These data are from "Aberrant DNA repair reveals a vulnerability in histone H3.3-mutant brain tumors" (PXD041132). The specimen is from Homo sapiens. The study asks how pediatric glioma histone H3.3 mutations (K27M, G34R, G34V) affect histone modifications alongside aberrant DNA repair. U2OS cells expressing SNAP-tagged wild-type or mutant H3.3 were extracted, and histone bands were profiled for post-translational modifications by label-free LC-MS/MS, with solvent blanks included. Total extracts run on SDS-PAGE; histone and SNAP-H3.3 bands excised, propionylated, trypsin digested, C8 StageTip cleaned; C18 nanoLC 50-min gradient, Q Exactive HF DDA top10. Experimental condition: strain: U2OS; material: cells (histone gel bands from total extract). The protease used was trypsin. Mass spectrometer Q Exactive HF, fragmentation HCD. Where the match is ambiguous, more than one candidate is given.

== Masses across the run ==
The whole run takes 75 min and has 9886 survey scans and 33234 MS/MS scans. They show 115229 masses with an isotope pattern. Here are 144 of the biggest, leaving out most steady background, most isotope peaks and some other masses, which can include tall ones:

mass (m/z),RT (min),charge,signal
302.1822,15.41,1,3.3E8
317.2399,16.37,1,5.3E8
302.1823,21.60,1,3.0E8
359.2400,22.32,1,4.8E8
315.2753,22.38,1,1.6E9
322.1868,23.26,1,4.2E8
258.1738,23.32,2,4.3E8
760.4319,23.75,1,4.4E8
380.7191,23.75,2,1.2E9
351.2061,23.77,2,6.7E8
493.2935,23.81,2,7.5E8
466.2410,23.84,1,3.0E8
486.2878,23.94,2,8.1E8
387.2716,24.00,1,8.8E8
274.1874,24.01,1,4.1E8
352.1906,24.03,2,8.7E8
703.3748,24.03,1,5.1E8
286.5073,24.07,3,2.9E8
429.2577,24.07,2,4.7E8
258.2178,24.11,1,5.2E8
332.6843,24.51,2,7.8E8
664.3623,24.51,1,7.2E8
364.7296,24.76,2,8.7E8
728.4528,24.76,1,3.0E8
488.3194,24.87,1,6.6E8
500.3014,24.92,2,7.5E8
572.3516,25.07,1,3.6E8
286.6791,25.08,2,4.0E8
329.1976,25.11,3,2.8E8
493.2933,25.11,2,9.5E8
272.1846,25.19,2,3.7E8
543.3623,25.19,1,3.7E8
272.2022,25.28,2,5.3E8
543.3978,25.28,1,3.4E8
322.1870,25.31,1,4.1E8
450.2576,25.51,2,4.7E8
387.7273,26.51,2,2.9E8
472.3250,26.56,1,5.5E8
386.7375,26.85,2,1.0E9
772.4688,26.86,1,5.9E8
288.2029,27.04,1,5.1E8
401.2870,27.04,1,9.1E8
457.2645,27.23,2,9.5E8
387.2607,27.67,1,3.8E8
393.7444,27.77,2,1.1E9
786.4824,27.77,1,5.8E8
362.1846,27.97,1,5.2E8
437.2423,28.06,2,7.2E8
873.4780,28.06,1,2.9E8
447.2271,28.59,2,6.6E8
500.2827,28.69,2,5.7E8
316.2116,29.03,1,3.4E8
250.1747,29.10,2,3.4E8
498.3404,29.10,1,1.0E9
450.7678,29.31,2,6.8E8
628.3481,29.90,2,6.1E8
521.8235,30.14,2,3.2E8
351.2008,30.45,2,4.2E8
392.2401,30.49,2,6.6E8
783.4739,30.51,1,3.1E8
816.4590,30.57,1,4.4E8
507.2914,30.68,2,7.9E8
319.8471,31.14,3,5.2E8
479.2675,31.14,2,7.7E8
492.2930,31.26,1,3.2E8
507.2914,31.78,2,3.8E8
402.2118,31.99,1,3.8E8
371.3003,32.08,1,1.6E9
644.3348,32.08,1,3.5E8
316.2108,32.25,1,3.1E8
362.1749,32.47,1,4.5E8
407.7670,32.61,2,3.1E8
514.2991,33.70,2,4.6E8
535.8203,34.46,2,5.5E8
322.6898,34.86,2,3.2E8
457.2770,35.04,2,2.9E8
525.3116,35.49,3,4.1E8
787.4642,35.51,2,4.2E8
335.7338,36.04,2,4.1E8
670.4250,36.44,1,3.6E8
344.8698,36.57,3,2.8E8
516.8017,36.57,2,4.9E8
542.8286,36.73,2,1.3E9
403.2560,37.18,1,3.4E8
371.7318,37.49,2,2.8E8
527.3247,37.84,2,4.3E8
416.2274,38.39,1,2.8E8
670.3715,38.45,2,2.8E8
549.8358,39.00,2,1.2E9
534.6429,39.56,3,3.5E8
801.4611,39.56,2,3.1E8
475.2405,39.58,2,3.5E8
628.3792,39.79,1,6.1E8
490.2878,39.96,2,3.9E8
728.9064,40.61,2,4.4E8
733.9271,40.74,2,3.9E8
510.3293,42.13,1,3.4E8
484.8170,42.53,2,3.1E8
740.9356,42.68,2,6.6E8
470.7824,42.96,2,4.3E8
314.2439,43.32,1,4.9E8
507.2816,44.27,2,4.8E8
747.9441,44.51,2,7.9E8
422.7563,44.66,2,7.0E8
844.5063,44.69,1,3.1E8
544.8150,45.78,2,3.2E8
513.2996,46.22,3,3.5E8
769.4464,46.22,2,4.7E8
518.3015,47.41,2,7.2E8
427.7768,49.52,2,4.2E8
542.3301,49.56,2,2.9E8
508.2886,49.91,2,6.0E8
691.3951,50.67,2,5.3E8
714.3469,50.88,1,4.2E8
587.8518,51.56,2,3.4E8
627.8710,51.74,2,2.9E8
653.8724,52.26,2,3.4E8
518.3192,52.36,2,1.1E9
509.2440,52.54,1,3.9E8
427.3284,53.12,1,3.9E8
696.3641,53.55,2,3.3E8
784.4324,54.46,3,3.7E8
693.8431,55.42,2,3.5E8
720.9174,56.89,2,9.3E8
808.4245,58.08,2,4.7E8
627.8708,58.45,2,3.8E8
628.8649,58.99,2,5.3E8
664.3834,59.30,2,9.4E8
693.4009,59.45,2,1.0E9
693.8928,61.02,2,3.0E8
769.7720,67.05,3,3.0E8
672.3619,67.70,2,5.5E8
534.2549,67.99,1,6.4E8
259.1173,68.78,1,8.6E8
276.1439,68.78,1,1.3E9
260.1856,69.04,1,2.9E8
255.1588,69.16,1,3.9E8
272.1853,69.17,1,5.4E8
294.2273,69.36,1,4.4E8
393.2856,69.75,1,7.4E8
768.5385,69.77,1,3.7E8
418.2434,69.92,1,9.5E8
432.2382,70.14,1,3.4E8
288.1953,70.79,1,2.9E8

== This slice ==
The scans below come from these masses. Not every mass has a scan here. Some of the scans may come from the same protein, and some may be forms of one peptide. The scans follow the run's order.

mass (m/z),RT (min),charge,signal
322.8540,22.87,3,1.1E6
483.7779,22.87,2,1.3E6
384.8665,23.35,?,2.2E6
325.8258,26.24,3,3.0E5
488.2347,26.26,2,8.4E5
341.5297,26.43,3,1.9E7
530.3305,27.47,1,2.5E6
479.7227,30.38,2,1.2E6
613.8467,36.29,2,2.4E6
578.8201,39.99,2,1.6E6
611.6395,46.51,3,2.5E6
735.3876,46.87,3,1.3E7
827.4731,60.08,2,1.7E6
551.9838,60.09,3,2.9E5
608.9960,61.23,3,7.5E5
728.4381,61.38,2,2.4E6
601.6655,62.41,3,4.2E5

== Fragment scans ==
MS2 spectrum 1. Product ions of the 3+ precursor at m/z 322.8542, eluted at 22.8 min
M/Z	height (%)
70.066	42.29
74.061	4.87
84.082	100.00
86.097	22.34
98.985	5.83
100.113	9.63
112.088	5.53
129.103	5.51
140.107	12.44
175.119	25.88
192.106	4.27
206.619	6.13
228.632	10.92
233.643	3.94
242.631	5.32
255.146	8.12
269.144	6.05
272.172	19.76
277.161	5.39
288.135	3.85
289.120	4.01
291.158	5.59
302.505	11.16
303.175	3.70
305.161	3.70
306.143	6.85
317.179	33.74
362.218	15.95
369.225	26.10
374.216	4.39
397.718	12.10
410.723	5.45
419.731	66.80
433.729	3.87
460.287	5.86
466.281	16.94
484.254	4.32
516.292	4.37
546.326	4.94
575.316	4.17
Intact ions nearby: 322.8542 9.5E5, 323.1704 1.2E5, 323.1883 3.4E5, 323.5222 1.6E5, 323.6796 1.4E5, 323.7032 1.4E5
Peptide: KDRTPPPR
ID confidence: almost certain, 99%
Not ruled out: none close
Source protein: Putative ribosomal protein eS26-like (RPS26P11, Q5JNZ5) (or a close relative)
Annotated peaks: 175.119 is y1; 272.172 is y2; 369.225 is y3; 466.281 is y4; 233.643 is y4^2; 362.218 is y6^2; 419.731 is y7^2; 255.146 is y2-17; 410.723 is y7-18^2; 192.106 is b3-17^2; 484.254 is b4-17; 242.631 is b4-17^2; 291.158 is b5-17^2; 317.179 is prec-17^3; 70.066 is imm. P; 74.061 is imm. T; 84.082 is imm. K-17; 112.088 is imm. R-17

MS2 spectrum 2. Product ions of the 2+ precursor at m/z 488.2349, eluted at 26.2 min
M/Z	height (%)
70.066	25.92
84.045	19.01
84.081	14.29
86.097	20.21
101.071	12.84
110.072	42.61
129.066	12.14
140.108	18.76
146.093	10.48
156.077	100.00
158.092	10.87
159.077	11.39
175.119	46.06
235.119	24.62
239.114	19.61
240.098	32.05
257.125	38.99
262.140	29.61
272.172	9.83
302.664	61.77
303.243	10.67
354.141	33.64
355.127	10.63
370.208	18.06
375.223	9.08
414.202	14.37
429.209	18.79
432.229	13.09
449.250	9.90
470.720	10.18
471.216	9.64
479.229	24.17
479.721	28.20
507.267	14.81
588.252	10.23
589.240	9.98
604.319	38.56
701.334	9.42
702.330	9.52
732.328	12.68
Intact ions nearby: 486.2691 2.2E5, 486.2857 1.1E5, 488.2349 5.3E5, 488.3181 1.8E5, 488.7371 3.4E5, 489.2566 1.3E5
Peptide: QQDPHLTH
ID confidence: almost certain, 99%
Not ruled out: none close
Source protein: Leukocyte receptor cluster member 1 (LENG1, Q96BZ8)
Annotated peaks: 156.077 is y1; 370.208 is y3; 507.267 is y4; 604.319 is y5; 302.664 is y5^2; 257.125 is b2; 239.114 is b2-18; 240.098 is b2-17; 354.141 is b3-18; 355.127 is b3-17; 588.252 is b5-18; 589.240 is b5-17; 701.334 is b6-18; 101.071 is a1; 479.229 is prec-18^2; 479.721 is prec-17^2; 235.119 is PH internal; 449.250 is PHLT internal; 70.066 is imm. P; 84.045 is imm. Q-17; 86.097 is imm. L/I; 110.072 is imm. H

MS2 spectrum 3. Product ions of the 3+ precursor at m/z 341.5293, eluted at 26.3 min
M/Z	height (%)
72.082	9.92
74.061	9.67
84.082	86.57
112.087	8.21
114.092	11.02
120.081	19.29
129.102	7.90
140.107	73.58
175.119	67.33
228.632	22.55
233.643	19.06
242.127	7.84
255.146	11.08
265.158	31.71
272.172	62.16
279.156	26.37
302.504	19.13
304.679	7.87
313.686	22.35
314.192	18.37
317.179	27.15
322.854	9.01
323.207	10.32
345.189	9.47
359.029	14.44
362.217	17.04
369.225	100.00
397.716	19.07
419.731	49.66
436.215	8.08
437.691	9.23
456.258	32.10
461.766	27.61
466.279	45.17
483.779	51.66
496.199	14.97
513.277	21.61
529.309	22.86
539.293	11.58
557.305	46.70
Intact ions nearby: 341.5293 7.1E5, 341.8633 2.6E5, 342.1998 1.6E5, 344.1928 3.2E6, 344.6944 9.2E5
Against scan 1, this peptide measures about 56.03 Da heavier. The peaks in common include that scan's y1, y2, y3, y4, y4^2, y6^2 and y7^2.
Peptide: [+56.0262]-KDRTPPPR
ID confidence: more likely than not, 75%
Not ruled out: K[+56.0262]DRTPPPR (less likely, 10%)
Source protein: Putative ribosomal protein eS26-like (RPS26P11, Q5JNZ5) (or a close relative)
Annotated peaks under the best match: 175.119 is y1; 272.172 is y2; 369.225 is y3; 466.279 is y4; 233.643 is y4^2; 362.217 is y6^2; 419.731 is y7^2; 456.258 is b3; 228.632 is b3^2; 557.305 is b4; 279.156 is b4^2; 255.146 is y2-17; 539.293 is b4-18; 529.309 is a4; 74.061 is imm. T; 84.082 is imm. K-17; 112.087 is imm. R-17

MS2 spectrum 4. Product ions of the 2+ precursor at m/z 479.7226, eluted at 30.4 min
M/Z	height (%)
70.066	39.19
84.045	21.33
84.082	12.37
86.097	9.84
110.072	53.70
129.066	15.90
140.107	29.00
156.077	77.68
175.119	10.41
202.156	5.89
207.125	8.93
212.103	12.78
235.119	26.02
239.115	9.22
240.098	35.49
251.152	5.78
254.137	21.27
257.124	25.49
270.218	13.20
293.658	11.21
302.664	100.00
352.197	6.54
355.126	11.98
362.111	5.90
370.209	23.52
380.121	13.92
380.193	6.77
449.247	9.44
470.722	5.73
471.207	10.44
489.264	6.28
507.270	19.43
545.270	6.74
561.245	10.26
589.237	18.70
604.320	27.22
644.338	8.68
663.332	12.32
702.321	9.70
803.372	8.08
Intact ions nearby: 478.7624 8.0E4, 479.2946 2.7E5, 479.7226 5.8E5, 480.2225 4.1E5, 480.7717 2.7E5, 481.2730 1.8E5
Relative to scan 2, the neutral mass is about 17.02 Da lighter. The peaks in common include scan 2's y1, y3, y4, y5 and y5^2. Shifted by that mass: scan 2's b2 to 240.098.
Peptide: [-17.0265]-QQDPHLTH
ID confidence: almost certain, 99%
Not ruled out: none close
Source protein: Leukocyte receptor cluster member 1 (LENG1, Q96BZ8)
Annotated peaks: 156.077 is y1; 257.124 is y2; 370.209 is y3; 507.270 is y4; 254.137 is y4^2; 604.320 is y5; 302.664 is y5^2; 240.098 is b2; 355.126 is b3; 589.237 is b5; 702.321 is b6; 803.372 is b7; 239.115 is y2-18; 352.197 is y3-18; 293.658 is y5-18^2; 84.045 is a1; 212.103 is a2; 561.245 is a5; 470.722 is prec-18^2; 471.207 is prec-17^2; 207.125 is PH-28 internal; 235.119 is PH internal; 251.152 is HL internal; 70.066 is imm. P; 86.097 is imm. L/I; 110.072 is imm. H

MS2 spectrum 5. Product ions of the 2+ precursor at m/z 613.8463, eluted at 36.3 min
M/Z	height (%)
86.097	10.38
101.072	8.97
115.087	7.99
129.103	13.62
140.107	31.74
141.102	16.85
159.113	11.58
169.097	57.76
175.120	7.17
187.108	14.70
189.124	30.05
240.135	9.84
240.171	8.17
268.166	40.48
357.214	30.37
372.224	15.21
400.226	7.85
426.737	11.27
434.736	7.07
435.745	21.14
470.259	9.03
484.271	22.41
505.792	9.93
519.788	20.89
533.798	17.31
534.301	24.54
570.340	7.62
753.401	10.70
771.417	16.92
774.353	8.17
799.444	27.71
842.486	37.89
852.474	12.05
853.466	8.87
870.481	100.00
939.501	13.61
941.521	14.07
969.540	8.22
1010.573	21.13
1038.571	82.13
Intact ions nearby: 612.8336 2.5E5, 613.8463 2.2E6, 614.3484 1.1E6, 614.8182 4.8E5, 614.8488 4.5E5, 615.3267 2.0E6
Peptide: VSVQRTQAPAVA
ID confidence: almost certain, 99%
Not ruled out: none close
Source protein: Small ribosomal subunit protein uS5 (RPS2, P15880)
Annotated peaks: 189.124 is y2; 357.214 is y4; 941.521 is y9; 187.108 is b2; 570.340 is b5; 799.444 is b7; 400.226 is b7^2; 870.481 is b8; 435.745 is b8^2; 484.271 is b9^2; 1038.571 is b10; 519.788 is b10^2; 169.097 is b2-18; 268.166 is b3-18; 852.474 is b8-18; 426.737 is b8-18^2; 159.113 is a2; 842.486 is a8; 1010.573 is a10; 240.135 is APA internal; 101.072 is imm. Q

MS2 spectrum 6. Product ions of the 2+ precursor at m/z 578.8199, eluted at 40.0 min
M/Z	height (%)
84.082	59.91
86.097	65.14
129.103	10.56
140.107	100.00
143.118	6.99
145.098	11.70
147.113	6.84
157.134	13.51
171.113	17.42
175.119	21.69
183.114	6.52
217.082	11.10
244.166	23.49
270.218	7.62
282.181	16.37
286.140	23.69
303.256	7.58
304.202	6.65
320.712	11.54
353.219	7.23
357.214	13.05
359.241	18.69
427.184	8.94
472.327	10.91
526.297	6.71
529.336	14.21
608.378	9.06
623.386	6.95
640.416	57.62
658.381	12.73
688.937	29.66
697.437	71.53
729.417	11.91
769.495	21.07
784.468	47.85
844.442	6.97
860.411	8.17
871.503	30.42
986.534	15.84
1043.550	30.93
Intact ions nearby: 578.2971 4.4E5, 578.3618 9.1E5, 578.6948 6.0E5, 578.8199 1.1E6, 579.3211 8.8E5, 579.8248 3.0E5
Peptide: LGDSSGPALK[+56.0262]R
ID confidence: highly likely, 90%
Not ruled out: none close
Source protein: Septin-9 (SEPTIN9, Q9UHD8)
Annotated peaks: 175.119 is y1; 359.241 is y2; 472.327 is y3; 640.416 is y5; 320.712 is y5^2; 697.437 is y6; 784.468 is y7; 871.503 is y8; 986.534 is y9; 1043.550 is y10; 171.113 is b2; 286.140 is b3; 623.386 is y5-17; 143.118 is a2; 282.181 is PAL internal; 86.097 is imm. L/I

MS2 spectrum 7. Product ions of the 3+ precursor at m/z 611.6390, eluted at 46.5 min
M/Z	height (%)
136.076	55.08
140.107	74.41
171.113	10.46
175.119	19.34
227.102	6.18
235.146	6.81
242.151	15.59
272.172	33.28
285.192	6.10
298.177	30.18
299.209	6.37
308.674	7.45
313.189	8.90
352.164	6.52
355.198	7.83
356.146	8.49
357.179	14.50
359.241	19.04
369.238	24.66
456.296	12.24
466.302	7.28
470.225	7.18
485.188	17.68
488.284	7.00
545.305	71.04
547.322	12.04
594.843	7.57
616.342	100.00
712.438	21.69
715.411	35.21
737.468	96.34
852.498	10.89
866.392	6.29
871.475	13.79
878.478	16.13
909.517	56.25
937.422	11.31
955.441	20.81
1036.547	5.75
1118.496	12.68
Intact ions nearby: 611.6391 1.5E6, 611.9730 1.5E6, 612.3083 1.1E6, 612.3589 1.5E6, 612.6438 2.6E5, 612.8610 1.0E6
Peptide: LGAAPEEESAYVAGEK[+56.0262]R
ID confidence: highly likely, 90%
Not ruled out: none close
Source protein: NSFL1 cofactor p47 (NSFL1C, Q9UNZ2)
Annotated peaks: 175.119 is y1; 359.241 is y2; 488.284 is y3; 545.305 is y4; 616.342 is y5; 308.674 is y5^2; 715.411 is y6; 878.478 is y7; 1036.547 is y9; 171.113 is b2; 242.151 is b3; 313.189 is b4; 955.441 is b10; 1118.496 is b11; 866.392 is b9-18; 937.422 is b10-18; 285.192 is a4; 227.102 is PE internal; 356.146 is PEE internal; 357.179 is VAGE internal; 485.188 is PEEE internal; 136.076 is imm. Y

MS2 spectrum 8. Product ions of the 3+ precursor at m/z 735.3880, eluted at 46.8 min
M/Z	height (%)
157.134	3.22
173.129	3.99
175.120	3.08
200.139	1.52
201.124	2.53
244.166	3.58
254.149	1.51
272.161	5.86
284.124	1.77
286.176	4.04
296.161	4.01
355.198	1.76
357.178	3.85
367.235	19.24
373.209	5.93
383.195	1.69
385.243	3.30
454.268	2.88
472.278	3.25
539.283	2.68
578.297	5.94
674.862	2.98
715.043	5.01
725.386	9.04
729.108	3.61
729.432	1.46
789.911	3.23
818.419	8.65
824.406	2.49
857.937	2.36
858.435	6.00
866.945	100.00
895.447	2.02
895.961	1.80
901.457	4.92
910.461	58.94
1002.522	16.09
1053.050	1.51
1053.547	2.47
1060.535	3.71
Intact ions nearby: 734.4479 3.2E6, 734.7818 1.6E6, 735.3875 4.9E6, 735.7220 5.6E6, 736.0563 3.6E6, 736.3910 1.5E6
Peptide: VTK[+56.0262]SPGETSK[+56.0262]PRPFAGGGYR
ID confidence: highly likely, 90%
Not ruled out: none close
Source protein: NSFL1 cofactor p47 (NSFL1C, Q9UNZ2)
Annotated peaks: 175.120 is y1; 824.406 is y8; 539.283 is y10^2; 674.862 is y12^2; 725.386 is y13^2; 789.911 is y14^2; 818.419 is y15^2; 866.945 is y16^2; 910.461 is y17^2; 1002.522 is y18^2; 1053.050 is y19^2; 201.124 is b2; 385.243 is b3; 472.278 is b4; 1060.535 is y10-17; 857.937 is y16-18^2; 858.435 is y16-17^2; 901.457 is y17-18^2; 367.235 is b3-18; 454.268 is b4-18; 173.129 is a2; 244.166 is K[+56.0262]S-28 internal; 254.149 is K[+56.0262]S-18 internal; 272.161 is K[+56.0262]S internal; 284.124 is PGE internal; 286.176 is TK[+56.0262] internal; 355.198 is TK[+56.0262]S-18 internal; 373.209 is TK[+56.0262]S internal; 1053.547 is y19^2 13C

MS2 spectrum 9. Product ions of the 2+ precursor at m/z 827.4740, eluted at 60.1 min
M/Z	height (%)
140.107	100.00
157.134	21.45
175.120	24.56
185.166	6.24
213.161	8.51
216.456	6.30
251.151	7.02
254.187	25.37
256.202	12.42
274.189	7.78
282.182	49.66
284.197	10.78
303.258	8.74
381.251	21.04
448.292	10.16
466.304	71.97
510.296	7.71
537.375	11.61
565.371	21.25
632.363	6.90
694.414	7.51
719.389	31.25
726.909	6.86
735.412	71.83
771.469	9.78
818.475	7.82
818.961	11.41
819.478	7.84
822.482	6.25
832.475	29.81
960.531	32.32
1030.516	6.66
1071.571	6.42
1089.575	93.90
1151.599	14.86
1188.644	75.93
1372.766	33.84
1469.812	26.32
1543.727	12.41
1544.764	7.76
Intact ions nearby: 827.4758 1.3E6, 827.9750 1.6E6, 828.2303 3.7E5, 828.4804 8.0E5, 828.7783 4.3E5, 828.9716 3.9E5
Peptide: K[+56.0262]PK[+56.0262]VEQLSNMIVR
ID confidence: highly likely, 90%
Not ruled out: none close
Source protein: Transforming growth factor beta-1 proprotein (TGFB1, P01137)
Annotated peaks: 175.120 is y1; 274.189 is y2; 632.363 is y5; 719.389 is y6; 832.475 is y7; 960.531 is y8; 1089.575 is y9; 1188.644 is y10; 1372.766 is y11; 1469.812 is y12; 735.412 is y12^2; 282.182 is b2; 466.304 is b3; 565.371 is b4; 694.414 is b5; 822.482 is b6; 1071.571 is y9-18; 448.292 is b3-18; 157.134 is a1; 254.187 is a2; 537.375 is a4; 818.475 is prec-18^2; 818.961 is prec-17^2; 185.166 is IV-28 internal; 213.161 is IV internal; 256.202 is K[+56.0262]V-28 internal; 284.197 is K[+56.0262]V internal; 381.251 is PK[+56.0262]V internal; 510.296 is PK[+56.0262]VE internal

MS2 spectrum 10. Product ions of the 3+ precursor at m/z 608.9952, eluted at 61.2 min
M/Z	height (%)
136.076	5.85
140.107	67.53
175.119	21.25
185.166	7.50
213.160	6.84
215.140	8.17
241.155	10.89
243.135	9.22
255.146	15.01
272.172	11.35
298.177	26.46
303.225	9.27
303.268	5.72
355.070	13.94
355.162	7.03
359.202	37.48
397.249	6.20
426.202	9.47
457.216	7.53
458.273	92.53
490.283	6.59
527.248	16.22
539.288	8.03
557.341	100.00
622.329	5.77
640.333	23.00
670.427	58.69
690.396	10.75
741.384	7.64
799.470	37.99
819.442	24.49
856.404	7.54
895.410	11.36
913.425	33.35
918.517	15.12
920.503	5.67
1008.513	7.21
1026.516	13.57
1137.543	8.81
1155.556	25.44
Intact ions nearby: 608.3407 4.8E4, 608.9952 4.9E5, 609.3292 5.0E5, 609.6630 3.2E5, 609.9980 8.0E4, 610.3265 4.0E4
Peptide: TPQEAITDGLEIVVSPR
ID confidence: almost certain, 98%
Not ruled out: none close
Source protein: E3 ubiquitin-protein ligase RING2 (RNF2, Q99496)
Annotated peaks: 175.119 is y1; 272.172 is y2; 359.202 is y3; 458.273 is y4; 557.341 is y5; 670.427 is y6; 799.470 is y7; 527.248 is b5; 640.333 is b6; 741.384 is b7; 856.404 is b8; 913.425 is b9; 1026.516 is b10; 1155.556 is b11; 255.146 is y2-17; 895.410 is b9-18; 1137.543 is b11-18; 185.166 is IV-28 internal; 213.160 is IV internal; 215.140 is IT internal; 243.135 is LE internal; 355.162 is PQE internal; 426.202 is PQEA internal; 539.288 is PQEAI internal

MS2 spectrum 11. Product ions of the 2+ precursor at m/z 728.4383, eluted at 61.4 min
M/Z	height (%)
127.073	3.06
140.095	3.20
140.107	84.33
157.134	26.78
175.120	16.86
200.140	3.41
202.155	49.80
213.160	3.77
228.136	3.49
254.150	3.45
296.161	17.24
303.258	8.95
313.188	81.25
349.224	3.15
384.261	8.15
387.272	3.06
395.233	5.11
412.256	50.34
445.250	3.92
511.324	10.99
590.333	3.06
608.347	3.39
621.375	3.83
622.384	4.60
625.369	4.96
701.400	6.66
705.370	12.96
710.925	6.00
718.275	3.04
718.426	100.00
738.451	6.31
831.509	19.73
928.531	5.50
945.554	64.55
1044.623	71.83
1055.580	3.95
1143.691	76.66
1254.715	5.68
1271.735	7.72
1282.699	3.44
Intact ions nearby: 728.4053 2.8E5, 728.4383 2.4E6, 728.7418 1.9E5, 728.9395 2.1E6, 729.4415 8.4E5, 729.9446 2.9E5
Peptide: K[+56.0262]QVVNIPSFIVR
ID confidence: highly likely, 90%
Not ruled out: none close
Source protein: Small ribosomal subunit protein uS4 (RPS9, P46781)
Annotated peaks: 175.120 is y1; 387.272 is y3; 621.375 is y5; 718.426 is y6; 831.509 is y7; 945.554 is y8; 1044.623 is y9; 1143.691 is y10; 313.188 is b2; 412.256 is b3; 511.324 is b4; 625.369 is b5; 738.451 is b6; 701.400 is y6-17; 928.531 is y8-17; 1254.715 is y11-17; 296.161 is b2-17; 395.233 is b3-17; 608.347 is b5-17; 157.134 is a1; 384.261 is a3; 200.140 is QV-28 internal; 213.160 is IV internal; 228.136 is QV internal

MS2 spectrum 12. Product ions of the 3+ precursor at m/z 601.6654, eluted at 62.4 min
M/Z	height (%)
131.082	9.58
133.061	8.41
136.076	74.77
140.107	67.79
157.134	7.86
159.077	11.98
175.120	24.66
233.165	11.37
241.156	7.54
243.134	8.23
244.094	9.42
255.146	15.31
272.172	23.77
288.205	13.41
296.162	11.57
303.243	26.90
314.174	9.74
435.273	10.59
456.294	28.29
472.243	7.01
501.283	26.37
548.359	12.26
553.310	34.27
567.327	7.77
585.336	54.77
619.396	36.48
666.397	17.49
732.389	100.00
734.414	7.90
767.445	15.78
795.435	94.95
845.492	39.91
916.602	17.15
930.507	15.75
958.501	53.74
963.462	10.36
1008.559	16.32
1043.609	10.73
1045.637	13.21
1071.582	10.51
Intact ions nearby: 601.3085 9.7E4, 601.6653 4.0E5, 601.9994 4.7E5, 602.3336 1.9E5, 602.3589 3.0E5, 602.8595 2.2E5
Peptide: LRAPDLEYLFEK[+56.0262]PR
ID confidence: highly likely, 90%
Not ruled out: none close
Source protein: Succinate dehydrogenase assembly factor 2, mitochondrial (SDHAF2, Q9NX18)
Annotated peaks: 175.120 is y1; 272.172 is y2; 456.294 is y3; 585.336 is y4; 845.492 is y6; 1008.559 is y7; 553.310 is b5; 666.397 is b6; 795.435 is b7; 958.501 is b8; 1071.582 is b9; 255.146 is y2-17; 567.327 is y4-18; 767.445 is a7; 930.507 is a8; 243.134 is LE internal; 296.162 is EK[+56.0262]-18 internal; 314.174 is EK[+56.0262] internal; 136.076 is imm. Y

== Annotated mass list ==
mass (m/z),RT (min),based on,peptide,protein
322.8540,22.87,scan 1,KDRTPPPR,RPS26P11 (or a close relative)
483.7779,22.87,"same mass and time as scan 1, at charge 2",KDRTPPPR,RPS26P11 (or a close relative)
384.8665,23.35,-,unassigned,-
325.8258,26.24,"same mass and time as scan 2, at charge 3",QQDPHLTH,LENG1
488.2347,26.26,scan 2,QQDPHLTH,LENG1
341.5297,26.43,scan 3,[+56.0262]-KDRTPPPR (site uncertain),RPS26P11 (or a close relative)
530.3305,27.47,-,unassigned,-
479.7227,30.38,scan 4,[-17.0265]-QQDPHLTH,LENG1
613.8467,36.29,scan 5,VSVQRTQAPAVA,RPS2
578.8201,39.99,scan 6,LGDSSGPALK[+56.0262]R,SEPTIN9
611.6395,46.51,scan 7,LGAAPEEESAYVAGEK[+56.0262]R,NSFL1C
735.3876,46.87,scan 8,VTK[+56.0262]SPGETSK[+56.0262]PRPFAGGGYR,NSFL1C
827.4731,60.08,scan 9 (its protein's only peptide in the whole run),K[+56.0262]PK[+56.0262]VEQLSNMIVR,TGFB1 (rests on one peptide)
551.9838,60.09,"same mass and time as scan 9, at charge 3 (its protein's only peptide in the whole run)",K[+56.0262]PK[+56.0262]VEQLSNMIVR,TGFB1 (rests on one peptide)
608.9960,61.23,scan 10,TPQEAITDGLEIVVSPR,RNF2
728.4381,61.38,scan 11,K[+56.0262]QVVNIPSFIVR,RPS9
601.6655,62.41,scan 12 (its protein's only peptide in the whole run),LRAPDLEYLFEK[+56.0262]PR,SDHAF2 (rests on one peptide)

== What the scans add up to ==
- Scans 7 and 8: 2 peptides of NSFL1 cofactor p47 (NSFL1C, Q9UNZ2). These scans cover residues 137-173 of its 370 residues.